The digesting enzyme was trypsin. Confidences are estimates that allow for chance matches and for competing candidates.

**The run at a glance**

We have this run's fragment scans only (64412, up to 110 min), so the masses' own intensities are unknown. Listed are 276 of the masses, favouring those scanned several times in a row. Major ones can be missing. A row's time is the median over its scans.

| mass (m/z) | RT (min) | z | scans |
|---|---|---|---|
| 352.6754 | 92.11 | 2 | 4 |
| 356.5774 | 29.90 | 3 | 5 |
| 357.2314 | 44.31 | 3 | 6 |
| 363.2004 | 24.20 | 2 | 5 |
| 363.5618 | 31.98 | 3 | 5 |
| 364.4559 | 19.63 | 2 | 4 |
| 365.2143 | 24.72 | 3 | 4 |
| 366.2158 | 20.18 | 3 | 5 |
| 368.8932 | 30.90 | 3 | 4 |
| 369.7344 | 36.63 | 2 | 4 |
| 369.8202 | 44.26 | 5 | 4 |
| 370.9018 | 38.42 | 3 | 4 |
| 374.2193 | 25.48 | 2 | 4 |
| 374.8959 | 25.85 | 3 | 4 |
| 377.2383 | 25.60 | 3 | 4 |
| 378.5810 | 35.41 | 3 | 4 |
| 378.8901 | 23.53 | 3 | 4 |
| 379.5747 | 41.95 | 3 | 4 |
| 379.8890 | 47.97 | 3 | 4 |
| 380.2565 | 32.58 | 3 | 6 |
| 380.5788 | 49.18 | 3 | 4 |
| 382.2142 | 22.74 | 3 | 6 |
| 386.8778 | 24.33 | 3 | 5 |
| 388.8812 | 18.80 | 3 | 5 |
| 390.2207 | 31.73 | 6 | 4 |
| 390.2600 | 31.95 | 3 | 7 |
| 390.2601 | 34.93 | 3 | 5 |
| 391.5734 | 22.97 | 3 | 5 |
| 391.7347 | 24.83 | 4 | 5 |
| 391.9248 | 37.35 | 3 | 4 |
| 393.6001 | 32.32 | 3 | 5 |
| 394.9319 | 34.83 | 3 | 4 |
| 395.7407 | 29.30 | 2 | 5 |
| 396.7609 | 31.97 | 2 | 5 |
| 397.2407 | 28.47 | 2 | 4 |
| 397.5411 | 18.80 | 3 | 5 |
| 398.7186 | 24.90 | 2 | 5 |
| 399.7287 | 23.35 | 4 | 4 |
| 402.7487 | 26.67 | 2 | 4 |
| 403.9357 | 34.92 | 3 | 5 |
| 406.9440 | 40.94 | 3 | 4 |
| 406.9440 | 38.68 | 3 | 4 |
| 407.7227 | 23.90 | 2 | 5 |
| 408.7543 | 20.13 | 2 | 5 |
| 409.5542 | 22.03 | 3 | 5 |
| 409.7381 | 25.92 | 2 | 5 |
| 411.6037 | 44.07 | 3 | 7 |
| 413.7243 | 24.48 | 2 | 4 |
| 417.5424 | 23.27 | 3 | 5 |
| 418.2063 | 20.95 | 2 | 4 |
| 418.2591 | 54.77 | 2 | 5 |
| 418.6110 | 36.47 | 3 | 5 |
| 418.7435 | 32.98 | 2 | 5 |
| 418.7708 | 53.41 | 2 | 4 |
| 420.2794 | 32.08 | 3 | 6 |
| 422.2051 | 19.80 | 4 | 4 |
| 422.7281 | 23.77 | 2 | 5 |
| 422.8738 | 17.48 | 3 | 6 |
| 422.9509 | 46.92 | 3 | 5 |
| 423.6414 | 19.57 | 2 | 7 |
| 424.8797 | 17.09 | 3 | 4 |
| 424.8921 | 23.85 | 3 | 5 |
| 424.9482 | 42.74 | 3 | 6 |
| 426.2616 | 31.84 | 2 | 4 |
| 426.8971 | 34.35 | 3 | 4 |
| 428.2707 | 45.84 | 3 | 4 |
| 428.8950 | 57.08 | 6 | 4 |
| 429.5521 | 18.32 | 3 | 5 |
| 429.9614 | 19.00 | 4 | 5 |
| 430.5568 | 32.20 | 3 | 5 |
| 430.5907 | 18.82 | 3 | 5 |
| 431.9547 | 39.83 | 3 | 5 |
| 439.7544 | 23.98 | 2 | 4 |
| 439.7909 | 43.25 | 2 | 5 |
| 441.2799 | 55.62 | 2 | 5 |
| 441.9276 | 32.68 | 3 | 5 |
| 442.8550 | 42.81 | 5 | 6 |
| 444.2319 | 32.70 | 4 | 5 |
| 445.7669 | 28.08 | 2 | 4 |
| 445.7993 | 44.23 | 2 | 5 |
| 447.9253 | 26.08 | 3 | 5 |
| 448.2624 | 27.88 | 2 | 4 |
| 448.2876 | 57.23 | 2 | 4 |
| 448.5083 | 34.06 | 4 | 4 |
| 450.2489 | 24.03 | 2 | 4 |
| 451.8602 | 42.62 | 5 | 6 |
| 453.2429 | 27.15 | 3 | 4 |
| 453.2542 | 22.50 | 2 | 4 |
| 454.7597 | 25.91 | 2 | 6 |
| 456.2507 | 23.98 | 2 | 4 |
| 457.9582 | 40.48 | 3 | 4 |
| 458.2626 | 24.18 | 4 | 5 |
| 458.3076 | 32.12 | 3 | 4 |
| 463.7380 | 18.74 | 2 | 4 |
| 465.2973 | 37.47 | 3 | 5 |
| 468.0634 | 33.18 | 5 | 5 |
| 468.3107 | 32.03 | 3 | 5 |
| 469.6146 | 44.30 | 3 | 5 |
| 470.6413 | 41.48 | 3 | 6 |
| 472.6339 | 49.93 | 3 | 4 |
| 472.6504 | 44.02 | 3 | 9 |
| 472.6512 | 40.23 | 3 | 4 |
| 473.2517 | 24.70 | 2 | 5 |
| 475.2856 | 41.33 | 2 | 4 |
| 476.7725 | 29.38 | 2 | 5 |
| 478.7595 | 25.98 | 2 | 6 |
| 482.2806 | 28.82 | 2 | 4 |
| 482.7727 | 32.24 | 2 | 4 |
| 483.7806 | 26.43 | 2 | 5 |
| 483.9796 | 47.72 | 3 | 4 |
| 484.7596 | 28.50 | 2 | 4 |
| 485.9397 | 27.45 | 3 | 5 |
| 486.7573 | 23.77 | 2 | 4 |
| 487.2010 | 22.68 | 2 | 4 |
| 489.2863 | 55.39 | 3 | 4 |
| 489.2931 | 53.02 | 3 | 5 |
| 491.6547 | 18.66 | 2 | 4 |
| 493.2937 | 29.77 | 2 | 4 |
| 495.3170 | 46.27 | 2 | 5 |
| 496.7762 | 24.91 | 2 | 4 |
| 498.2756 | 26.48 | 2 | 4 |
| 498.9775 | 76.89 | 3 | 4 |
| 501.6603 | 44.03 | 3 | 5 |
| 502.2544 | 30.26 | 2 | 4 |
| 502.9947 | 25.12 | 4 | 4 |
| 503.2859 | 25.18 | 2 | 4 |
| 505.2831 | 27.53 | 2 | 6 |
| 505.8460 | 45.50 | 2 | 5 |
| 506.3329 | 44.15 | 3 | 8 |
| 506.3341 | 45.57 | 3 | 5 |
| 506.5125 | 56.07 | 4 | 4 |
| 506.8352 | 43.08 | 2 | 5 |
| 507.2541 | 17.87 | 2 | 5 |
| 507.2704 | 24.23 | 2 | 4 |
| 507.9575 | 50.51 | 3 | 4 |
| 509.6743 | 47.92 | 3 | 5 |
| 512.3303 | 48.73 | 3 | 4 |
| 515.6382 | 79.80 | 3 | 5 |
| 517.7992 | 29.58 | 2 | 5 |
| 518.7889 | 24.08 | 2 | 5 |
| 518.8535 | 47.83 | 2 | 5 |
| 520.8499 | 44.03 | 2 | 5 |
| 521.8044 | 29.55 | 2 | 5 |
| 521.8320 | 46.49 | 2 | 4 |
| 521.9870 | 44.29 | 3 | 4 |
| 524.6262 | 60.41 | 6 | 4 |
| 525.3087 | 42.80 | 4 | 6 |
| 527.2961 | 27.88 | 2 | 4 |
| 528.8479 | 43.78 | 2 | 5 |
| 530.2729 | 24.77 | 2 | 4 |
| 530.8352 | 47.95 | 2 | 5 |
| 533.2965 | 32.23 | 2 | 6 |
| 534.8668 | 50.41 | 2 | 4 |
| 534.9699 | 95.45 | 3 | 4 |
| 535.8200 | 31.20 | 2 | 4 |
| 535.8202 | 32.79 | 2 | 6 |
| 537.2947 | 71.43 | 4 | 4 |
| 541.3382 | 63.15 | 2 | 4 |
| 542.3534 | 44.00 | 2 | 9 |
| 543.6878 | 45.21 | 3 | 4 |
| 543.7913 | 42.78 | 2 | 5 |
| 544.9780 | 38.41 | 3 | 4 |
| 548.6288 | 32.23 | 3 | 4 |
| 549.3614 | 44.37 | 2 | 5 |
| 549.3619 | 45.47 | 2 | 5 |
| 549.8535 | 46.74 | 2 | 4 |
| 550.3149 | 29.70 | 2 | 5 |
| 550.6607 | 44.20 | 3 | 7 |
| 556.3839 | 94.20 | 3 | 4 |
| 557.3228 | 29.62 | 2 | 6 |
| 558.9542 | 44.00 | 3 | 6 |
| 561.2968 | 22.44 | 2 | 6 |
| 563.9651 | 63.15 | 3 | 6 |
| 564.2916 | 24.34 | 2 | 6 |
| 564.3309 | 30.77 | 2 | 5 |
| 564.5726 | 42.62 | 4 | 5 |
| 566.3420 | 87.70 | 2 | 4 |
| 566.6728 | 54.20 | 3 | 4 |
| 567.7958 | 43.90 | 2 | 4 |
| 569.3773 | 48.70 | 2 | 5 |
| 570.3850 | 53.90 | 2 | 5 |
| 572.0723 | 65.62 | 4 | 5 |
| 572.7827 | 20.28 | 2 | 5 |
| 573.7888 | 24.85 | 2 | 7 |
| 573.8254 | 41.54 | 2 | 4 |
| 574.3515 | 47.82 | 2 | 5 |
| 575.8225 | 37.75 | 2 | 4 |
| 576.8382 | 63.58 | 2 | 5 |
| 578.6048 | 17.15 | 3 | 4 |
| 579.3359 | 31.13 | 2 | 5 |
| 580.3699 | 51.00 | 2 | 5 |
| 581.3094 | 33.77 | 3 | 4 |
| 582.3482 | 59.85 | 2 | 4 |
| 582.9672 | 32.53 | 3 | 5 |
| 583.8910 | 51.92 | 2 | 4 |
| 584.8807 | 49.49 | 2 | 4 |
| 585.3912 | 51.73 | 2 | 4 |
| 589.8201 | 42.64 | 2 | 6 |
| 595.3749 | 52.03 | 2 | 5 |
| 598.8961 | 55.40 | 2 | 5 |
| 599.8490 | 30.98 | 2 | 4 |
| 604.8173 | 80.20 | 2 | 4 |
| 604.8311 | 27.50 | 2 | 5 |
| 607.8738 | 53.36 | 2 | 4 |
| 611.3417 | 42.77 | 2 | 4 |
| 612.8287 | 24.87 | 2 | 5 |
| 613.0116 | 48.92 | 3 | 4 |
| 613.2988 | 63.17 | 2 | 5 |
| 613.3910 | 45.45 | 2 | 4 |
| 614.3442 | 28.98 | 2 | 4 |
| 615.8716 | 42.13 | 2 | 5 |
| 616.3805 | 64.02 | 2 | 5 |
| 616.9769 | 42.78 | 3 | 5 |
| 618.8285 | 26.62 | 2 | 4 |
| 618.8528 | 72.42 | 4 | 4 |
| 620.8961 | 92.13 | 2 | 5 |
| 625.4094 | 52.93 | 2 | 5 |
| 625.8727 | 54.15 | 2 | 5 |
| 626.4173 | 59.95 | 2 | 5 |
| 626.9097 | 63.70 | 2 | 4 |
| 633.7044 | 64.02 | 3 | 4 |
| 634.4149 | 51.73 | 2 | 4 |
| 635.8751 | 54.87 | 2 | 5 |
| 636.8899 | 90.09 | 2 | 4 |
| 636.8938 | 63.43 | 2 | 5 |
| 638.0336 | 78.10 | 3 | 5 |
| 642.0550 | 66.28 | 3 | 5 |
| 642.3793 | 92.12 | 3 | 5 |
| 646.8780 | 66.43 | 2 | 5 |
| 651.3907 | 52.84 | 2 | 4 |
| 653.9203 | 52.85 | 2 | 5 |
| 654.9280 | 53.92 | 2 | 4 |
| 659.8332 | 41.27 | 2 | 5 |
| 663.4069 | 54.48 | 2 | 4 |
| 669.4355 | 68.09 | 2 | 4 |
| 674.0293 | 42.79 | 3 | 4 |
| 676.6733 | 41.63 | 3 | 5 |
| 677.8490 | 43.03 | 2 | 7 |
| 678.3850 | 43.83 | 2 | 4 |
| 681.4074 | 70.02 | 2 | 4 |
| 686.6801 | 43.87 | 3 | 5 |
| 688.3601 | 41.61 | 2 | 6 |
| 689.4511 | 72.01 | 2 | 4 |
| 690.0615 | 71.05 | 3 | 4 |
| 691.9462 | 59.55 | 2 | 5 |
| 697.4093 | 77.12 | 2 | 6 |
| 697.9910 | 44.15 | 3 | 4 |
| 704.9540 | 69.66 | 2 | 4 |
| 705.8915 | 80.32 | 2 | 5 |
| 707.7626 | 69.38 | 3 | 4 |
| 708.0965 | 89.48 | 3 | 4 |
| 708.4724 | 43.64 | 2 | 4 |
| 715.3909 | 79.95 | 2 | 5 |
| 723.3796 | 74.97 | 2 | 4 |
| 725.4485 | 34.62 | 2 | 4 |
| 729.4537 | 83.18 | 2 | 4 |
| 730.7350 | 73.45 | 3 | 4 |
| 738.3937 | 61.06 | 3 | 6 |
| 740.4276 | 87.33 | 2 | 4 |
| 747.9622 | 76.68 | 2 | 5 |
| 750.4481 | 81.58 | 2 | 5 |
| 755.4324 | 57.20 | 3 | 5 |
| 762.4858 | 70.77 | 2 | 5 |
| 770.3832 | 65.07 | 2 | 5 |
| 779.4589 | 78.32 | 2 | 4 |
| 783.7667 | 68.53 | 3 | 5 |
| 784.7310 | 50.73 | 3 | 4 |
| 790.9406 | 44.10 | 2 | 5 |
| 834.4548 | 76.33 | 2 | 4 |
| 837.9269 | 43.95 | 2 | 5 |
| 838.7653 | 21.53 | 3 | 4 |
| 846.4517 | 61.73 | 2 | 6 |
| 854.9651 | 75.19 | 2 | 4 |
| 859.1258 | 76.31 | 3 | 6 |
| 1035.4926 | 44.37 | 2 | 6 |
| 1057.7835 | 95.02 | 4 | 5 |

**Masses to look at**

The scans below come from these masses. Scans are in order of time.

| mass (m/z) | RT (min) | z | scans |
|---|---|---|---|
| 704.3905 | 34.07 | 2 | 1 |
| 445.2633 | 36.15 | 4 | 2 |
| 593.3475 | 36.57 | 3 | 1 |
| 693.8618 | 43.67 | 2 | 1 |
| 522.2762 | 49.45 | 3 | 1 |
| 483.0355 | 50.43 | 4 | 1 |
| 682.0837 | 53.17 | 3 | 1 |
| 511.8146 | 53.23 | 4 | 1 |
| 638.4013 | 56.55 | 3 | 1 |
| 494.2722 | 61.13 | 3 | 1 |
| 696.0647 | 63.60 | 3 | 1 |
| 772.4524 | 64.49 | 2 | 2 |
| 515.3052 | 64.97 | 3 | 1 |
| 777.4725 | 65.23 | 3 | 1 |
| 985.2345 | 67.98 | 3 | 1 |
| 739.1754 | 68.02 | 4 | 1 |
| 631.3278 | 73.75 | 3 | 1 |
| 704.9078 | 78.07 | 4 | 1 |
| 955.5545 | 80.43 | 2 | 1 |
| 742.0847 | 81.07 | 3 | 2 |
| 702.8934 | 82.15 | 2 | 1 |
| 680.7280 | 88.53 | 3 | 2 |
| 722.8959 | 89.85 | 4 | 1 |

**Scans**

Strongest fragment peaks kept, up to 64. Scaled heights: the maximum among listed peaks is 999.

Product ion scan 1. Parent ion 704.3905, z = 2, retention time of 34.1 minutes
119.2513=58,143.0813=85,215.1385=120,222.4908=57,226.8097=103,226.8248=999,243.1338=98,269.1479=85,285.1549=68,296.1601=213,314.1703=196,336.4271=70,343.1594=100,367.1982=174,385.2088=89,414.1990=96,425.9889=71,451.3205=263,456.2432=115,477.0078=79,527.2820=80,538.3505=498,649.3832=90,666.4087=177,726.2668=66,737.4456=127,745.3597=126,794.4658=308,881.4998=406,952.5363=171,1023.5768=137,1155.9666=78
Fragment ions:
538.3505: y2
881.4998: y6
794.4658: y5
451.3205: y1
296.1601: b3-H2O
314.1703: b3
666.4087: y3
367.1982: b4-H2O
952.5363: y7
1023.5768: y8
737.4456: y4
215.1385: a2
456.2432: b5
243.1338: b2
649.3832: y3-NH3
385.2088: b4
143.0813: int AA
527.2820: b6
285.1549: int AAAA
Top candidate: EIAAAASGAQSK[TMTpro] [almost certain]

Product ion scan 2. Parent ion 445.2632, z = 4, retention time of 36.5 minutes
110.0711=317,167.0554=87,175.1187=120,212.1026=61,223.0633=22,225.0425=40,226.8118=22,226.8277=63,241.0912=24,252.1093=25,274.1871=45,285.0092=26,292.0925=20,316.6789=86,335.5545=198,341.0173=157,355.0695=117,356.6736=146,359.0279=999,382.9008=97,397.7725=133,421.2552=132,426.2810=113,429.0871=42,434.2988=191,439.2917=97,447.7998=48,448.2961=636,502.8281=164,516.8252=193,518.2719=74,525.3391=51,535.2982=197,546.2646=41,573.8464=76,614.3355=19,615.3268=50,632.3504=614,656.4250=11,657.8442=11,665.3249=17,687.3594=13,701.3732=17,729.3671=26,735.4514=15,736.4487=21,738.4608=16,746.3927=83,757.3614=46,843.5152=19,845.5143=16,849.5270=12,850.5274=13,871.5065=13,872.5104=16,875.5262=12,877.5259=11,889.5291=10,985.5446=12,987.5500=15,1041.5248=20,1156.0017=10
Fragment ions:
448.2961: b3²⁺
632.3504: y5
110.0711: imm(H)
535.2982: y4
516.8252: b4²⁺
397.7725: b2²⁺
421.2552: y3
175.1187: y1
439.2917: b3-H2O²⁺
382.9008: b5³⁺
316.6789: y5²⁺
746.3927: y6
573.8464: b5²⁺
518.2719: y4-NH3
212.1026: int NP
615.3268: y5-NH3
274.1871: y2
729.3671: y6-NH3
252.1093: int HN
1041.5248: y9
Top candidate: [TMTpro]-K[TMTpro]GTHNPNFVR [almost certain]

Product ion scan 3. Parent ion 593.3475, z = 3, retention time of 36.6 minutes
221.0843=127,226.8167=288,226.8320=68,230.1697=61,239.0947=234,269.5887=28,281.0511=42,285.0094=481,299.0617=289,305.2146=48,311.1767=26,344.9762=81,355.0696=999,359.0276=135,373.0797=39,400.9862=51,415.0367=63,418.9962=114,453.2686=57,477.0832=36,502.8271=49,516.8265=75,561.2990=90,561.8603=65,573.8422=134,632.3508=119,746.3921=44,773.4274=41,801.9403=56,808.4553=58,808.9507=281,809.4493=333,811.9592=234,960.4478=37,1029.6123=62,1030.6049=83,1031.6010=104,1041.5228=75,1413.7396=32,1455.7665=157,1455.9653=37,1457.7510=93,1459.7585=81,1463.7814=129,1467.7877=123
Same neutral mass as scan 2, at another charge and at about the same time. Recurring here: that scan's b4²⁺, b5²⁺, y5, y6 and y9.
Fragment ions:
573.8422: b5²⁺
632.3508: y5
1041.5228: y9
516.8265: b4²⁺
305.2146: intact tag
746.3921: y6
Top candidate: [TMTpro]-K[TMTpro]GTHNPNFVR [highly likely]

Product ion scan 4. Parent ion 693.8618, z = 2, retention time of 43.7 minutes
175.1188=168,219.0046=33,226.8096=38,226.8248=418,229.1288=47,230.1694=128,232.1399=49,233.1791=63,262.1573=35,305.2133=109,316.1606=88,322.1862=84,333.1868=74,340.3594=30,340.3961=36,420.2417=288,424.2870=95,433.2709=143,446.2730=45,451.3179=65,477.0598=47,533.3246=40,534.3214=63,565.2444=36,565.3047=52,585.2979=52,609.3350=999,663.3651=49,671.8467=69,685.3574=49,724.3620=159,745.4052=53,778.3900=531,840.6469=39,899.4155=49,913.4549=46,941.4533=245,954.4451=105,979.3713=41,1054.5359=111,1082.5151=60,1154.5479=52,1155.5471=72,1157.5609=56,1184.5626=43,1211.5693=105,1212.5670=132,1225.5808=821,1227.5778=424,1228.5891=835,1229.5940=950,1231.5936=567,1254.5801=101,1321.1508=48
Fragment ions:
609.3350: y5
778.3900: b4
941.4533: b5
175.1188: y1
724.3620: y6
433.2709: b1
1054.5359: b6
305.2133: intact tag
954.4451: y8
316.1606: y3-NH3
333.1868: y3
534.3214: b2
663.3651: b3
232.1399: y2
913.4549: a5
446.2730: y4
Top candidate: [TMTpro]-QTEDYITGR [almost certain]

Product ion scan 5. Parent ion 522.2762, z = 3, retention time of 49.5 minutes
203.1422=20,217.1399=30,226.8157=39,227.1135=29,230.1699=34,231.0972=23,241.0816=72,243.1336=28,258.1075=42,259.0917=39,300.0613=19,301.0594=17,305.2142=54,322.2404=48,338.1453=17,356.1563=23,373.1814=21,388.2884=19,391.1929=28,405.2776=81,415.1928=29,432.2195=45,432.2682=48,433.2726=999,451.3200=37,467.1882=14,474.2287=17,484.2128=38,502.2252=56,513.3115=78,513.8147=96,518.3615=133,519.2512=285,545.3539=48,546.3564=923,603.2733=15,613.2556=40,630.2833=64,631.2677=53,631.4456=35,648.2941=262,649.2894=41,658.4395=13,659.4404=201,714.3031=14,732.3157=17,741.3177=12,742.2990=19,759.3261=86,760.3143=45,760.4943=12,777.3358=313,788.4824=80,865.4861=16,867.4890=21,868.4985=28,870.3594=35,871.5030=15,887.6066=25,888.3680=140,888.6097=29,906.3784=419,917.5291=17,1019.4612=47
Fragment ions:
433.2726: b1
546.3564: b2
906.3784: y7
777.3358: y6
519.2512: y4
648.2941: y5
659.4404: b3
888.3680: y7-H2O
518.3615: a2
759.3261: y6-H2O
405.2776: a1
788.4824: b4
630.2833: y5-H2O
502.2252: y4-NH3
305.2142: intact tag
631.2677: y5-NH3
1019.4612: y8
432.2195: y3
760.3143: y6-NH3
258.1075: y2-H2O
259.0917: y2-NH3
631.4456: a3
415.1928: y3-NH3
243.1336: int LE
373.1814: int ESR
917.5291: b5
Top candidate: [TMTpro]-QLLEEESREQ [almost certain]

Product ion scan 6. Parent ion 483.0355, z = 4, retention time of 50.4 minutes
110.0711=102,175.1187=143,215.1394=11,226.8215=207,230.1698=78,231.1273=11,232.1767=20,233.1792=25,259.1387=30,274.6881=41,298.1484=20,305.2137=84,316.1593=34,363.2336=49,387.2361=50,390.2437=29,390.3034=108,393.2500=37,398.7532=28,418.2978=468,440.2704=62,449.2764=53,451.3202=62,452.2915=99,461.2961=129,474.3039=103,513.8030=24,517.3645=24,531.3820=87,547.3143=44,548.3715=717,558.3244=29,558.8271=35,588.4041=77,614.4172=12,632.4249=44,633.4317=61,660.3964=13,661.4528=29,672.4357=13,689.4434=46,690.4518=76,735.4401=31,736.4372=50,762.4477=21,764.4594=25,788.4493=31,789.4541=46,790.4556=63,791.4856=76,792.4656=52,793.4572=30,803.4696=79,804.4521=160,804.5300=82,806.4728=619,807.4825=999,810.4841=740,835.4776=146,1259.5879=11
Fragment ions:
548.3715: y2
418.2978: b1
390.3034: a1
110.0711: imm(H)
305.2137: intact tag
588.4041: b3
440.2704: b6-H2O²⁺
451.3202: y1
449.2764: b6²⁺
363.2336: b4²⁺
274.6881: y2²⁺
558.8271: b8²⁺ M+1
558.3244: b8²⁺
398.7532: b5²⁺
513.8030: b7-H2O²⁺
517.3645: b2
660.3964: y3-NH3
Top candidate: [TMTpro]-IVAHATFAHEPK[TMTpro] [almost certain]

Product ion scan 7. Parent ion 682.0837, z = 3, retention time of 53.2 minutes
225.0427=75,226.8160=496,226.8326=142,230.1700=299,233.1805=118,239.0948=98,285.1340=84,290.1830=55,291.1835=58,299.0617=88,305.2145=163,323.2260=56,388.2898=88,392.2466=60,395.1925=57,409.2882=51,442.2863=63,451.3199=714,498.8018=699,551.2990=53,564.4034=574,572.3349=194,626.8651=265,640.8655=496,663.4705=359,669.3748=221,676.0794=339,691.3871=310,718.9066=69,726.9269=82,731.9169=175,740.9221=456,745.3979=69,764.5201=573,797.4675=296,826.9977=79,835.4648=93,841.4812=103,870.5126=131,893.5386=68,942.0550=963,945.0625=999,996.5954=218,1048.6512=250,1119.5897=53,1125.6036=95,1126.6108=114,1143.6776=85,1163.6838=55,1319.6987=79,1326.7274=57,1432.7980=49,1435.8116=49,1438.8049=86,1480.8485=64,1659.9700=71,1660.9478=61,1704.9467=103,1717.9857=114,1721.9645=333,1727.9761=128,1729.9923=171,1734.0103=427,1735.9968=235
Fragment ions:
451.3199: y1
498.8018: b4²⁺
564.4034: y2
764.5201: y4
640.8655: b6²⁺
740.9221: b8²⁺
663.4705: y3
676.0794: prec-H2O³⁺
691.3871: b7²⁺
797.4675: b9²⁺
1048.6512: y6
996.5954: b4
572.3349: b5²⁺
731.9169: b8-H2O²⁺
305.2145: intact tag
1143.6776: b5
285.1340: int FH
826.9977: y9²⁺
1480.8485: b8
442.2863: y5-H2O²⁺
392.2466: b1
1163.6838: y7
Top candidate: [TMTpro]-SGK[TMTpro]DFHTVIK[TMTpro] [almost certain]

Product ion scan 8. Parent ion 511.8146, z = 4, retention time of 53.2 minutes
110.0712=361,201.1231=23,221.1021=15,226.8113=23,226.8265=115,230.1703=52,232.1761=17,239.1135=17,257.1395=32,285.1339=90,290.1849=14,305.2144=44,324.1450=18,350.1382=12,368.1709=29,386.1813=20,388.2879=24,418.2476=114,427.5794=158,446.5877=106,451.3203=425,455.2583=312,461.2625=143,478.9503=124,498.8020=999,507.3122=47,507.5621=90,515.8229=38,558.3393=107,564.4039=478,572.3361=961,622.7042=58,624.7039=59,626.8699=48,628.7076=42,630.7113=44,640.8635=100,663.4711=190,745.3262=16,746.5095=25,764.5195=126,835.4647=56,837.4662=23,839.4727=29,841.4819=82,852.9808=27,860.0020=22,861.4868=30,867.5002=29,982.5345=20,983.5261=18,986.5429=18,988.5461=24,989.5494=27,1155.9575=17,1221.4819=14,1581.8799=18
Same neutral mass as scan 7, in a different charge state and at about the same time. Shared peaks include scan 7's b4²⁺, b5²⁺, b6²⁺, y1, y2, y3 and y4.
Fragment ions:
498.8020: b4²⁺
572.3361: b5²⁺
564.4039: y2
451.3203: y1
110.0712: imm(H)
663.4711: y3
427.5794: b6³⁺
461.2625: b7³⁺
764.5195: y4
640.8635: b6²⁺
285.1339: int FH
507.5621: prec-NH3⁴⁺
507.3122: prec-H2O⁴⁺
305.2144: intact tag
515.8229: y6-H2O²⁺
257.1395: int FH-CO
368.1709: int FHT-H2O
746.5095: y4-H2O
201.1231: int TV
386.1813: int FHT
239.1135: int HT
221.1021: int HT-H2O
Top candidate: [TMTpro]-SGK[TMTpro]DFHTVIK[TMTpro] [almost certain]

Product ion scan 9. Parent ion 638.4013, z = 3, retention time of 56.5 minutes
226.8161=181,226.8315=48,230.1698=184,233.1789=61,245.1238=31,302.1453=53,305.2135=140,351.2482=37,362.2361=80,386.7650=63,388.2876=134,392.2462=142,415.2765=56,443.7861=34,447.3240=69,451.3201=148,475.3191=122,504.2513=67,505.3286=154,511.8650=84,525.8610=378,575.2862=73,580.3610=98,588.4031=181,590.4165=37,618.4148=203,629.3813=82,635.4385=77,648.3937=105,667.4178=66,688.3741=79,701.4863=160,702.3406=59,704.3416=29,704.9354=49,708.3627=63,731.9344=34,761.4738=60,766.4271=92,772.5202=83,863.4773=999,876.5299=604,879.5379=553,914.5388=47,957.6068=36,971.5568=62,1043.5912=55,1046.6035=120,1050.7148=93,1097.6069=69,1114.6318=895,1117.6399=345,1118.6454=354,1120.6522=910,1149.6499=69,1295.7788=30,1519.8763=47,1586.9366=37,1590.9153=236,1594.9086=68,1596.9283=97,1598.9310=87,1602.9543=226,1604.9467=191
Fragment ions:
863.4773: y5
525.8610: b4²⁺
618.4148: b3
505.3286: b2
451.3201: y1
392.2462: b1
305.2135: intact tag
648.3937: y6²⁺
580.3610: y2
1050.7148: b4
766.4271: y4
667.4178: b7²⁺
761.4738: y8²⁺
704.9354: y7²⁺
590.4165: a3
731.9344: b8²⁺
1295.7788: y6
Top candidate: [TMTpro]-SLLK[TMTpro]PGEEK[TMTpro] [almost certain]
Probable second peptide in the scan: [TMTpro]-GIILAGGAGSR (2+, m/z 638.39): b2 475.3191, y6 504.2513, y7 575.2862, b3 588.4031, y8 688.3741, b4 701.4863, b5 772.5202, y10 914.5388, b8 957.6068

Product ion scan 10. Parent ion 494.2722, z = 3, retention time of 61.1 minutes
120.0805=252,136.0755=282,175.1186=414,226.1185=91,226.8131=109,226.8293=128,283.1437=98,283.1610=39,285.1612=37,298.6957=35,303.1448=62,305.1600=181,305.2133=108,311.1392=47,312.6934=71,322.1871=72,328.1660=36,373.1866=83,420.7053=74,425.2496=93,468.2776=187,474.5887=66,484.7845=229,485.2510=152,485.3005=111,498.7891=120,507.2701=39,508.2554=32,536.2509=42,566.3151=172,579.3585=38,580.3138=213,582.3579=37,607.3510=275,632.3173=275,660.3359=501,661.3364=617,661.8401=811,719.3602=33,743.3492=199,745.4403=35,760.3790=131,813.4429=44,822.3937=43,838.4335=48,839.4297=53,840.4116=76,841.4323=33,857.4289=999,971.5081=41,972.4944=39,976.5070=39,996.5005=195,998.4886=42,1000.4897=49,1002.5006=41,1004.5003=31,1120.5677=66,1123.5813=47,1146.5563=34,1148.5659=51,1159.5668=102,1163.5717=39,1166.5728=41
Fragment ions:
857.4289: y6
175.1186: y1
136.0755: imm(Y)
632.3173: y4
607.3510: b2-NH3
120.0805: imm(F)
580.3138: b6²⁺
743.3492: y5-NH3
996.5005: y7-NH3
468.2776: b1
305.1600: y2-NH3
485.2510: y3
760.3790: y5
498.7891: b5²⁺
305.2133: intact tag
283.1437: int FY-CO
425.2496: b4²⁺
226.1185: int PQ
373.1866: int PQF
840.4116: y6-NH3
420.7053: y6-NH3²⁺
322.1871: y2
312.6934: b2²⁺
311.1392: int FY
536.2509: int PQFY
507.2701: y7²⁺
Top candidate: [TMTpro]-YRPQFYFR [almost certain]

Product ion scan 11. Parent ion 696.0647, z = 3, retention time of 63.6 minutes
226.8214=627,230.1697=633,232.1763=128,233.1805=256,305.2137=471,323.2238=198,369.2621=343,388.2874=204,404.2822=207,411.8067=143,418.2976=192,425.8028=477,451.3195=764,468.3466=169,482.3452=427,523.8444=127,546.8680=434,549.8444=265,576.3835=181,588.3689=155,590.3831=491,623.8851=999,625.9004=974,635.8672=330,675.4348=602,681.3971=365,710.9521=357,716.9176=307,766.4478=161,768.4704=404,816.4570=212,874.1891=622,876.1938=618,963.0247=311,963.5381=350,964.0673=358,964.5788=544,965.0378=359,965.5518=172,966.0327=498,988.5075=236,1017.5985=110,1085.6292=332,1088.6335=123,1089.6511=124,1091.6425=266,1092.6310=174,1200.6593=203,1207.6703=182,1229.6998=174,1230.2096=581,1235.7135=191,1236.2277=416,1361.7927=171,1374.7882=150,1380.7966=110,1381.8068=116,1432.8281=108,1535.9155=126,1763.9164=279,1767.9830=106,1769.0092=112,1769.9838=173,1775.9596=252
Fragment ions:
451.3195: y1
305.2137: intact tag
635.8672: b6²⁺
549.8444: b4²⁺
988.5075: y6
816.4570: y4
404.2822: b1
Top candidate: [TMTpro]-VFK[TMTpro]DGDAMYK[TMTpro] [highly likely]

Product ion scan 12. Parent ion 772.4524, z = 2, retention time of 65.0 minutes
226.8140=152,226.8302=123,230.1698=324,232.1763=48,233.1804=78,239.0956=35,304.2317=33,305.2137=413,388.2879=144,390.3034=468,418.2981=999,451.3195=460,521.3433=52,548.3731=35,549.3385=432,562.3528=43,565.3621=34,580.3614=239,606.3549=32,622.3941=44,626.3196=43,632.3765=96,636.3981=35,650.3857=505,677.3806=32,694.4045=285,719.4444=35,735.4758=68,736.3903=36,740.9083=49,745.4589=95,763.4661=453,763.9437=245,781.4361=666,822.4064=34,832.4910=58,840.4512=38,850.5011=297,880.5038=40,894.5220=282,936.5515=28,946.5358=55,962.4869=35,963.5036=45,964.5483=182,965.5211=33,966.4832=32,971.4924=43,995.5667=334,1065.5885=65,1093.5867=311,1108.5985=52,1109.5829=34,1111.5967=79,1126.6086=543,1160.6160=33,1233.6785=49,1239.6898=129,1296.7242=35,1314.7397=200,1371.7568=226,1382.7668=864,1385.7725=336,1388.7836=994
Fragment ions:
418.2981: b1
781.4361: y4
1126.6086: y7
650.3857: b3
390.3034: a1
451.3195: y1
763.4661: b4
549.3385: b2
305.2137: intact tag
995.5667: y6
1093.5867: b7
850.5011: b5
694.4045: y3
894.5220: y5
763.9437: prec-NH3²⁺
580.3614: y2
964.5483: b6
632.3765: b3-H2O
745.4589: b4-H2O
735.4758: a4
1065.5885: a7
832.4910: b5-H2O
946.5358: b6-H2O
1108.5985: y7-H2O
521.3433: a2
622.3941: a3
562.3528: y2-H2O
1109.5829: y7-NH3
677.3806: y3-NH3
936.5515: a6
Top candidate: [TMTpro]-IMTLSNEK[TMTpro] [almost certain]

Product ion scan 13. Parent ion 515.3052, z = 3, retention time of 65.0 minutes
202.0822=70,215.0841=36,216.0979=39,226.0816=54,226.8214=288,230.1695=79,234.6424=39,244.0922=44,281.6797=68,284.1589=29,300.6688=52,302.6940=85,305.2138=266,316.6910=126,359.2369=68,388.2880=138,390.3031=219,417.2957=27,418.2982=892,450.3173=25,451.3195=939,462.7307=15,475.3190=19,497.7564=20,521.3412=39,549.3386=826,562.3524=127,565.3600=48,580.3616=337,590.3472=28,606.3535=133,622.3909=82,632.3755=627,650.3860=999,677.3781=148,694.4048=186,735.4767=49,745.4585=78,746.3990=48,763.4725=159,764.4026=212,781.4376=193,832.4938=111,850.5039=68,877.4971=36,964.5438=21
The same neutral mass as scan 12, at another charge and at about the same time. Shared peaks include that scan's b3, b4, b5, b6, y1, y2, y3 and y4.
Fragment ions:
650.3860: b3
451.3195: y1
418.2982: b1
549.3386: b2
632.3755: b3-H2O
580.3616: y2
305.2138: intact tag
390.3031: a1
781.4376: y4
694.4048: y3
763.4725: b4
677.3781: y3-NH3
562.3524: y2-H2O
832.4938: b5-H2O
622.3909: a3
745.4585: b4-H2O
202.0822: int SN
281.6797: y2-H2O²⁺
850.5039: b5
226.0816: int NE-H2O
735.4767: a4
244.0922: int NE
216.0979: int NE-CO
521.3412: a2
877.4971: y5-NH3
964.5438: b6
Top candidate: [TMTpro]-IMTLSNEK[TMTpro] [almost certain]

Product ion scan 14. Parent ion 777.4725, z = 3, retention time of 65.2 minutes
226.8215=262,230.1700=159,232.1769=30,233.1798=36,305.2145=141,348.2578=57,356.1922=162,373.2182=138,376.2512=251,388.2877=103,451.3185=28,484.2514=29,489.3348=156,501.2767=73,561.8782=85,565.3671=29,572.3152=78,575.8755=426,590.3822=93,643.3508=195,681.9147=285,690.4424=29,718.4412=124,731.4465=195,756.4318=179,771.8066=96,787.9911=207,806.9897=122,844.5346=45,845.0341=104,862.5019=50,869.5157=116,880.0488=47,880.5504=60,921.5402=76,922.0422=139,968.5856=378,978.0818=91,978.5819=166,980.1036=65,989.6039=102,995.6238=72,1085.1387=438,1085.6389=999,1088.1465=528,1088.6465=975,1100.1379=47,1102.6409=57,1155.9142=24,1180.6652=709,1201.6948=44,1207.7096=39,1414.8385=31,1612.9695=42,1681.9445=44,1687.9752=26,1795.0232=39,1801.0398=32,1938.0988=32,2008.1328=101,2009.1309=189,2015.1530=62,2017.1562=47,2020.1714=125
Fragment ions:
1180.6652: y11
575.8755: b5²⁺
968.5856: y9
681.9147: b7²⁺
376.2512: b1
787.9911: b9²⁺
643.3508: y6
731.4465: b8²⁺
756.4318: y7
978.5819: y15²⁺ M+1
356.1922: y3-NH3
489.3348: b2
305.2145: intact tag
922.0422: y14²⁺ M+1
373.2182: y3
718.4412: b4
806.9897: y12²⁺
869.5157: y8
590.3822: b3
978.0818: y15²⁺
572.3152: y5
921.5402: y14²⁺
501.2767: y4
880.5504: b11²⁺ M+1
348.2578: a1
862.5019: y13-NH3²⁺
880.0488: b11²⁺
844.5346: b10²⁺
1612.9695: y12
484.2514: y4-NH3
690.4424: a4
Top candidate: [TMTpro]-ALTQK[TMTpro]PDVIIAAQPTR [almost certain]

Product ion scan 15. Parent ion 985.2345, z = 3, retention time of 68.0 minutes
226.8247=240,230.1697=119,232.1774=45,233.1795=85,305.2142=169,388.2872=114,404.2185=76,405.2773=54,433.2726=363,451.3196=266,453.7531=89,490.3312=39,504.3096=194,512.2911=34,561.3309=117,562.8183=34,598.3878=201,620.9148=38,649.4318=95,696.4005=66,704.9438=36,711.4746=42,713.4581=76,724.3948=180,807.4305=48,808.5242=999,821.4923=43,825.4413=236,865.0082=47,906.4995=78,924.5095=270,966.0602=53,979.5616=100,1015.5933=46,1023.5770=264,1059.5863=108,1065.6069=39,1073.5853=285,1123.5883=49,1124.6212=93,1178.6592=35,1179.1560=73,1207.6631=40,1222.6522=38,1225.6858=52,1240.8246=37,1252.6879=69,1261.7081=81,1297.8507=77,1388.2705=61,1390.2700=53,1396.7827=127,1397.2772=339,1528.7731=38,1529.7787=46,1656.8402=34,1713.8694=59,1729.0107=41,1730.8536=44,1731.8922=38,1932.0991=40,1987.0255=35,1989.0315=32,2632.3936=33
Fragment ions:
808.5242: y4
433.2726: b1
1073.5853: b15²⁺
924.5095: b6
451.3196: y1
1023.5770: b7
825.4413: b5
598.3878: y2
504.3096: b2
724.3948: b4
305.2142: intact tag
561.3309: b3
979.5616: prec-NH3³⁺
649.4318: y6²⁺
1124.6212: b8
906.4995: b6-H2O
1297.8507: y6
713.4581: y7²⁺
1179.1560: b17²⁺ M+1
1252.6879: y18-NH3²⁺
696.4005: a4
1713.8694: b14
405.2773: a1
966.0602: y12²⁺
1225.6858: b9
807.4305: b5-H2O
865.0082: y10²⁺
1529.7787: b12 M+1
1015.5933: y13²⁺
821.4923: y9²⁺
711.4746: y3
1729.0107: y10
1207.6631: b9-H2O
490.3312: int GK[TMTpro]
1528.7731: b12
620.9148: y5²⁺
1240.8246: y5
704.9438: y7-NH3²⁺
1178.6592: b17²⁺
1656.8402: b13
Top candidate: [TMTpro]-QAGYTVVTTSSEQGK[TMTpro]PLFK[TMTpro] [almost certain]

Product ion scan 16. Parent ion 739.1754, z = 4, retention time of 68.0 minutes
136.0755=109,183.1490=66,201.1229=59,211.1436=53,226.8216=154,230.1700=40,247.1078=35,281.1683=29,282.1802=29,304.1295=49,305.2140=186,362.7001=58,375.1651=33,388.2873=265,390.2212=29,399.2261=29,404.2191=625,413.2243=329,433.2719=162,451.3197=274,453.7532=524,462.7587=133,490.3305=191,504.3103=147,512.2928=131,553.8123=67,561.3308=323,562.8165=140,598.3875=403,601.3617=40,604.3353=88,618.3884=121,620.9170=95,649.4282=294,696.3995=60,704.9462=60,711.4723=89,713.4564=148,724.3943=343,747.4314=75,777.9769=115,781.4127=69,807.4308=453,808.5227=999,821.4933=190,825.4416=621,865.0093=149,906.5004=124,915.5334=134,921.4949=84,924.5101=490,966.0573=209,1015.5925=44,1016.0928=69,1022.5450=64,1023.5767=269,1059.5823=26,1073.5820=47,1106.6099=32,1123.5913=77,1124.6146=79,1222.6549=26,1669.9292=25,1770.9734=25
The same neutral mass as scan 15, at another charge and at about the same time. The peaks in common include that scan's y4, y5²⁺, y6²⁺, y7²⁺, y9²⁺, y10²⁺, y12²⁺ and y13²⁺.
Fragment ions:
808.5227: y4
825.4416: b5
924.5101: b6
807.4308: b5-H2O
598.3875: y2
724.3943: b4
561.3308: b3
649.4282: y6²⁺
451.3197: y1
1023.5767: b7
966.0573: y12²⁺
490.3305: int GK[TMTpro]
821.4933: y9²⁺
305.2140: intact tag
433.2719: b1
865.0093: y10²⁺
713.4564: y7²⁺
504.3103: b2
915.5334: y11²⁺
906.5004: b6-H2O
618.3884: int QGK[TMTpro]
777.9769: y8²⁺
136.0755: imm(Y)
620.9170: y5²⁺
711.4723: y3
747.4314: int EQGK[TMTpro]
1016.0928: y13²⁺ M+1
183.1490: int PL-CO
696.3995: a4
704.9462: y7-NH3²⁺
201.1229: int TV
211.1436: int PL
1073.5820: b15²⁺
1015.5925: y13²⁺
1106.6099: b8-H2O
Top candidate: [TMTpro]-QAGYTVVTTSSEQGK[TMTpro]PLFK[TMTpro] [almost certain]

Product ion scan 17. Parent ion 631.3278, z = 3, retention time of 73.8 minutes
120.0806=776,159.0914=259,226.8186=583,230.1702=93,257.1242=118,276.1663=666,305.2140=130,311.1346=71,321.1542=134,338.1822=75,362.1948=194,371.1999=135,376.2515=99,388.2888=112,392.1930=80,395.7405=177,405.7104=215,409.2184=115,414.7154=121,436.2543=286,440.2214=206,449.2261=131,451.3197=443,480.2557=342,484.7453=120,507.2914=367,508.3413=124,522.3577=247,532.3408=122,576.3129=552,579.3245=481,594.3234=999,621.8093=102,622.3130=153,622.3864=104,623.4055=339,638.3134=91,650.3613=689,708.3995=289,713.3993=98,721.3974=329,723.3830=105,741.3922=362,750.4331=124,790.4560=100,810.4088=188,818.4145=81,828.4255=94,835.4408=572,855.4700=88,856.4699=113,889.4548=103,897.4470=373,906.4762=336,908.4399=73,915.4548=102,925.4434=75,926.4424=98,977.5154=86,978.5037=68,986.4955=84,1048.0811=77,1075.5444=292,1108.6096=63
Fragment ions:
594.3234: b3
120.0806: imm(F)
650.3613: y6
835.4408: y8
576.3129: b3-H2O
579.3245: y5
897.4470: b6-H2O
507.2914: b2
741.3922: b4
480.2557: y4
906.4762: y9
721.3974: y7
436.2543: b1
810.4088: b5-H2O
321.1542: y2-NH3
305.2140: intact tag
257.1242: int AAN
409.2184: y3
723.3830: b4-H2O
889.4548: y9-NH3
915.4548: b6
713.3993: a4
828.4255: b5
977.5154: y10
986.4955: b7
818.4145: y8-NH3
392.1930: y3-NH3
338.1822: y2
Top candidate: [TMTpro]-MASFSSAANAAVAAYR [almost certain]

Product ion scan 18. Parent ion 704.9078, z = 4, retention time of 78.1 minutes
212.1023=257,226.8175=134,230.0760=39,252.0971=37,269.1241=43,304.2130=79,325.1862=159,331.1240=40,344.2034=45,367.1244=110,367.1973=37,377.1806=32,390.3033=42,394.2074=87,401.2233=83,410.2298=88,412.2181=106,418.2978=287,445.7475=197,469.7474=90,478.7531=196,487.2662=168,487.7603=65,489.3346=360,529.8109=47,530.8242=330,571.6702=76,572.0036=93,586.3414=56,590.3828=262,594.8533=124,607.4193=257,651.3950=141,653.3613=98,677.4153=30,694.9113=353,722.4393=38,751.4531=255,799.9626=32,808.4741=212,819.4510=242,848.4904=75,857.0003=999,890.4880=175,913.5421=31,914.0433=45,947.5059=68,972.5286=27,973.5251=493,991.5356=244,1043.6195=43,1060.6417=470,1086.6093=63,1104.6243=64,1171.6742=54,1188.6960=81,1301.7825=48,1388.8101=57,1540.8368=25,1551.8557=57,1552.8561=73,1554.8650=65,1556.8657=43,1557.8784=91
Fragment ions:
857.0003: y13²⁺
973.5251: b7-H2O
1060.6417: y7
489.3346: b2
694.9113: y10²⁺
530.8242: y7²⁺
418.2978: b1
590.3828: b3
212.1023: int PN
607.4193: y2
751.4531: y11²⁺
991.5356: b7
819.4510: b5
808.4741: y12²⁺
890.4880: b6
325.1862: int IPN
651.3950: y9²⁺
594.8533: y8²⁺
412.2181: int PNLS
653.3613: int PNLSLQ
572.0036: y13³⁺ M+1
1188.6960: y8
304.2130: y2²⁺
571.6702: y13³⁺
848.4904: y13-NH3²⁺
1104.6243: b8
1086.6093: b8-H2O
1388.8101: y10
586.3414: y8-NH3²⁺
1171.6742: y8-NH3
1301.7825: y9
914.0433: y14²⁺ M+1
1043.6195: y7-NH3
390.3033: a1
331.1240: int TDN
230.0760: int DN
722.4393: y3
799.9626: y12-NH3²⁺
913.5421: y14²⁺
Top candidate: [TMTpro]-IATDNATIPNLSLQPLGADK[TMTpro]R [almost certain]

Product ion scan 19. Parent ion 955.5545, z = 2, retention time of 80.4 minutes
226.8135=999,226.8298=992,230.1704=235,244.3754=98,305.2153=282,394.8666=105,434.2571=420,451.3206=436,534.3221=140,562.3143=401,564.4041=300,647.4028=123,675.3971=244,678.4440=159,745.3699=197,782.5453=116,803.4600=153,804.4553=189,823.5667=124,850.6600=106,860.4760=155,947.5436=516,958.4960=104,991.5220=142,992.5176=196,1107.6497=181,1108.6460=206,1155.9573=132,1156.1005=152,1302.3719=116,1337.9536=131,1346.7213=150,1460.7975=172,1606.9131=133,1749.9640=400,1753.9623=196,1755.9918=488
Fragment ions:
451.3206: y1
434.2571: b1
562.3143: b2
564.4041: y2
305.2153: intact tag
675.3971: b3
1108.6460: y7 M+1
1107.6497: y7
678.4440: y3
860.4760: b5
803.4600: b4
1346.7213: b9
991.5220: b6
534.3221: a2
647.4028: a3
Top candidate: [TMTpro]-EQLQGMLQNLK[TMTpro] [almost certain]

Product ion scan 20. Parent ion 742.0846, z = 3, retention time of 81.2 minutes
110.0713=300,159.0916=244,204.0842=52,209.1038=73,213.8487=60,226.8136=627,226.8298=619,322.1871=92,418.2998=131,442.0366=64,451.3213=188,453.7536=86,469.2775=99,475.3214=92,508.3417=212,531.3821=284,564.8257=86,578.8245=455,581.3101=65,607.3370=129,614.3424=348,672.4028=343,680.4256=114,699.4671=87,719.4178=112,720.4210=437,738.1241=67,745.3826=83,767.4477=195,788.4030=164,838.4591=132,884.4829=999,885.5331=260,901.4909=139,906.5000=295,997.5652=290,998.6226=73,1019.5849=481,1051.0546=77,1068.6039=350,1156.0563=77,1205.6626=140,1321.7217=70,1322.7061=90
Fragment ions:
884.4829: y8
1019.5849: b7
578.8245: b8²⁺
720.4210: b5
1068.6039: y10
614.3424: b9²⁺
672.4028: y6
110.0713: imm(H)
906.5000: b6
997.5652: y9
159.0916: imm(W)
1205.6626: y11
901.4909: y17-NH3²⁺
607.3370: b4
719.4178: b11²⁺
469.2775: y4-NH3
322.1871: int LHA
209.1038: int HA
Top candidate: [TMTpro]-TGSGIWLHAIPDSVPLTR [almost certain]

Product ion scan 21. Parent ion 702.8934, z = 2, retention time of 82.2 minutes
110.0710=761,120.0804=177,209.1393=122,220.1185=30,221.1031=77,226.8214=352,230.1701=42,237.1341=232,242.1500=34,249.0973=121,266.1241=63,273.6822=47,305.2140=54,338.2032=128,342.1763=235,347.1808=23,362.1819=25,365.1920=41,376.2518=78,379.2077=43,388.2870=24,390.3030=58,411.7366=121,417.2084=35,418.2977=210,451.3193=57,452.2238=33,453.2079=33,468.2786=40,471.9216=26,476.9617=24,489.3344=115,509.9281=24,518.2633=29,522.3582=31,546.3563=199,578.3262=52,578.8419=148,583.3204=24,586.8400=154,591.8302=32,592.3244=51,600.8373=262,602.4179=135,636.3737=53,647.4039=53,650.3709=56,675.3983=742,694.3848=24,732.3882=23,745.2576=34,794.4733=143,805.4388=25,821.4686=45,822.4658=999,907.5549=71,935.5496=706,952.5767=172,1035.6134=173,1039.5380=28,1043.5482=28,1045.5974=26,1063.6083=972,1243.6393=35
Fragment ions:
822.4658: b4
1063.6083: b6
110.0710: imm(H)
675.3983: b3
935.5496: b5
600.8373: b7²⁺
342.1763: y3
237.1341: int HV
418.2977: b1
546.3563: b2
120.0804: imm(F)
1035.6134: a6
794.4733: a4
209.1393: int HV-CO
907.5549: a5
266.1241: int QH
390.3030: a1
650.3709: b8²⁺
305.2140: intact tag
647.4039: a3
592.3244: b7-NH3²⁺
379.2077: int LQH
365.1920: int QHV
242.1500: int LQ
452.2238: y4-H2O
453.2079: y4-NH3
591.8302: b7-H2O²⁺
518.2633: int QEFL
1045.5974: b6-H2O
805.4388: b4-NH3
694.3848: prec-NH3²⁺
583.3204: y5
Top candidate: [TMTpro]-LQEFLQHVS [almost certain]

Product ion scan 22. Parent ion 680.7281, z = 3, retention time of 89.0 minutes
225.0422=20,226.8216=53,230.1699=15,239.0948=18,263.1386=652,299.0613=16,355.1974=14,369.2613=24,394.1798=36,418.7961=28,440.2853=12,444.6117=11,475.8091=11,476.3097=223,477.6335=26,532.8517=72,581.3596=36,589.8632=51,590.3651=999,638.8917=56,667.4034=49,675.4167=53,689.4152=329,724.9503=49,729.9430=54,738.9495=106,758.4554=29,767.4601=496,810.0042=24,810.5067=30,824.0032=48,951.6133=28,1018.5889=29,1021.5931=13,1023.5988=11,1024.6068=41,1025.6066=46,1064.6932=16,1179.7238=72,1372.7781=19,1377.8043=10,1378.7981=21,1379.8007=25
Fragment ions:
590.3651: b5²⁺
263.1386: y2
767.4601: b9²⁺
689.4152: b7²⁺
476.3097: b3²⁺
738.9495: b8²⁺
532.8517: b4²⁺
1179.7238: b5
638.8917: b6²⁺
729.9430: b8-H2O²⁺
824.0032: b10²⁺
581.3596: b5-H2O²⁺
394.1798: y3
758.4554: b9-H2O²⁺
418.7961: b2²⁺
951.6133: b3
369.2613: b1²⁺
1064.6932: b4
355.1974: int PTVG
Top candidate: [TMTpro]-K[TMTpro]VDIDPTVGLMPF [almost certain]

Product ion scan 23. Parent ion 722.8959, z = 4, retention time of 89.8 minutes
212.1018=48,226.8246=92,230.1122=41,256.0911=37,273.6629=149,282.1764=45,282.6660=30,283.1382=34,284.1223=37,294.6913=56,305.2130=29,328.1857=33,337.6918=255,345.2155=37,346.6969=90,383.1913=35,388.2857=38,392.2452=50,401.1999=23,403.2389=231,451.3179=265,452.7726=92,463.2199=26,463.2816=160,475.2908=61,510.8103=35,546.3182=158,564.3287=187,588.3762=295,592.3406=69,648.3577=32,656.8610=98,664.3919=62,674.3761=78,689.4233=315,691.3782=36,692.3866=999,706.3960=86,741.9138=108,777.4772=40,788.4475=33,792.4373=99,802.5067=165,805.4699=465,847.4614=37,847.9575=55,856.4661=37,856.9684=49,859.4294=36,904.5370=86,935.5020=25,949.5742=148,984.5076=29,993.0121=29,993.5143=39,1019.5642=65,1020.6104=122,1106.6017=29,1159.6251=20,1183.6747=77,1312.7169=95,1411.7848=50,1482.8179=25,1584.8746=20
Fragment ions:
692.3866: b4
805.4699: b5
689.4233: y3
588.3762: y2
451.3179: y1
564.3287: b3
802.5067: y4
463.2816: b2
546.3182: b3-H2O
949.5742: y5
1020.6104: y6
741.9138: y10²⁺
792.4373: y11²⁺
656.8610: y8²⁺
1312.7169: y8
904.5370: b6
706.3960: y9²⁺
674.3761: b4-H2O
1183.6747: y7
592.3406: y7²⁺
1019.5642: b7
664.3919: a4
475.2908: y5²⁺
294.6913: y2²⁺
847.9575: y12-NH3²⁺
392.2452: b1
1411.7848: y9
856.9684: y12²⁺ M+1
212.1018: int TQ-H2O
230.1122: int TQ
777.4772: a5
993.5143: y15²⁺ M+1
345.2155: y3²⁺
847.4614: y12-H2O²⁺
856.4661: y12²⁺
510.8103: y6²⁺
328.1857: int LVD
788.4475: b5-NH3
993.0121: y15²⁺
984.5076: y15-NH3²⁺
1106.6017: b8
305.2130: intact tag
463.2199: int AVEY
935.5020: y14²⁺
1482.8179: y10
401.1999: int TAVE
1159.6251: b9-H2O
Top candidate: [TMTpro]-SATQLVDSAQTAVEYAFLTHK[TMTpro] [almost certain]

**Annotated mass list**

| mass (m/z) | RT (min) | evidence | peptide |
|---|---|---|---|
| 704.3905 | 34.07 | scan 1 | EIAAAASGAQSK[TMTpro] |
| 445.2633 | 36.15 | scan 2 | [TMTpro]-K[TMTpro]GTHNPNFVR |
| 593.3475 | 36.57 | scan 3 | [TMTpro]-K[TMTpro]GTHNPNFVR |
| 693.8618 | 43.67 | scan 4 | [TMTpro]-QTEDYITGR |
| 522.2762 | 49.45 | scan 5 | [TMTpro]-QLLEEESREQ |
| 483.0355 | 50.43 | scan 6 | [TMTpro]-IVAHATFAHEPK[TMTpro] |
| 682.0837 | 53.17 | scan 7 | [TMTpro]-SGK[TMTpro]DFHTVIK[TMTpro] |
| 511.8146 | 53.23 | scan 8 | [TMTpro]-SGK[TMTpro]DFHTVIK[TMTpro] |
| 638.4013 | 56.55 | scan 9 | [TMTpro]-SLLK[TMTpro]PGEEK[TMTpro] |
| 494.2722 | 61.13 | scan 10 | [TMTpro]-YRPQFYFR |
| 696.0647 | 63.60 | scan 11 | [TMTpro]-VFK[TMTpro]DGDAMYK[TMTpro] |
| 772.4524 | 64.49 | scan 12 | [TMTpro]-IMTLSNEK[TMTpro] |
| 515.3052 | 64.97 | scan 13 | [TMTpro]-IMTLSNEK[TMTpro] |
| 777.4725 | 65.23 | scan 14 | [TMTpro]-ALTQK[TMTpro]PDVIIAAQPTR |
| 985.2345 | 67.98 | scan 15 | [TMTpro]-QAGYTVVTTSSEQGK[TMTpro]PLFK[TMTpro] |
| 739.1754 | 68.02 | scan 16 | [TMTpro]-QAGYTVVTTSSEQGK[TMTpro]PLFK[TMTpro] |
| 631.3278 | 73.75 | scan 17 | [TMTpro]-MASFSSAANAAVAAYR |
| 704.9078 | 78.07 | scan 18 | [TMTpro]-IATDNATIPNLSLQPLGADK[TMTpro]R |
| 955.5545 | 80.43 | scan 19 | [TMTpro]-EQLQGMLQNLK[TMTpro] |
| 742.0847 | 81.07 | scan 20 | [TMTpro]-TGSGIWLHAIPDSVPLTR |
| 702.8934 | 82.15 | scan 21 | [TMTpro]-LQEFLQHVS |
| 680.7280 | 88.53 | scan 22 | [TMTpro]-K[TMTpro]VDIDPTVGLMPF |
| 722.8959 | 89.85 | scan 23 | [TMTpro]-SATQLVDSAQTAVEYAFLTHK[TMTpro] |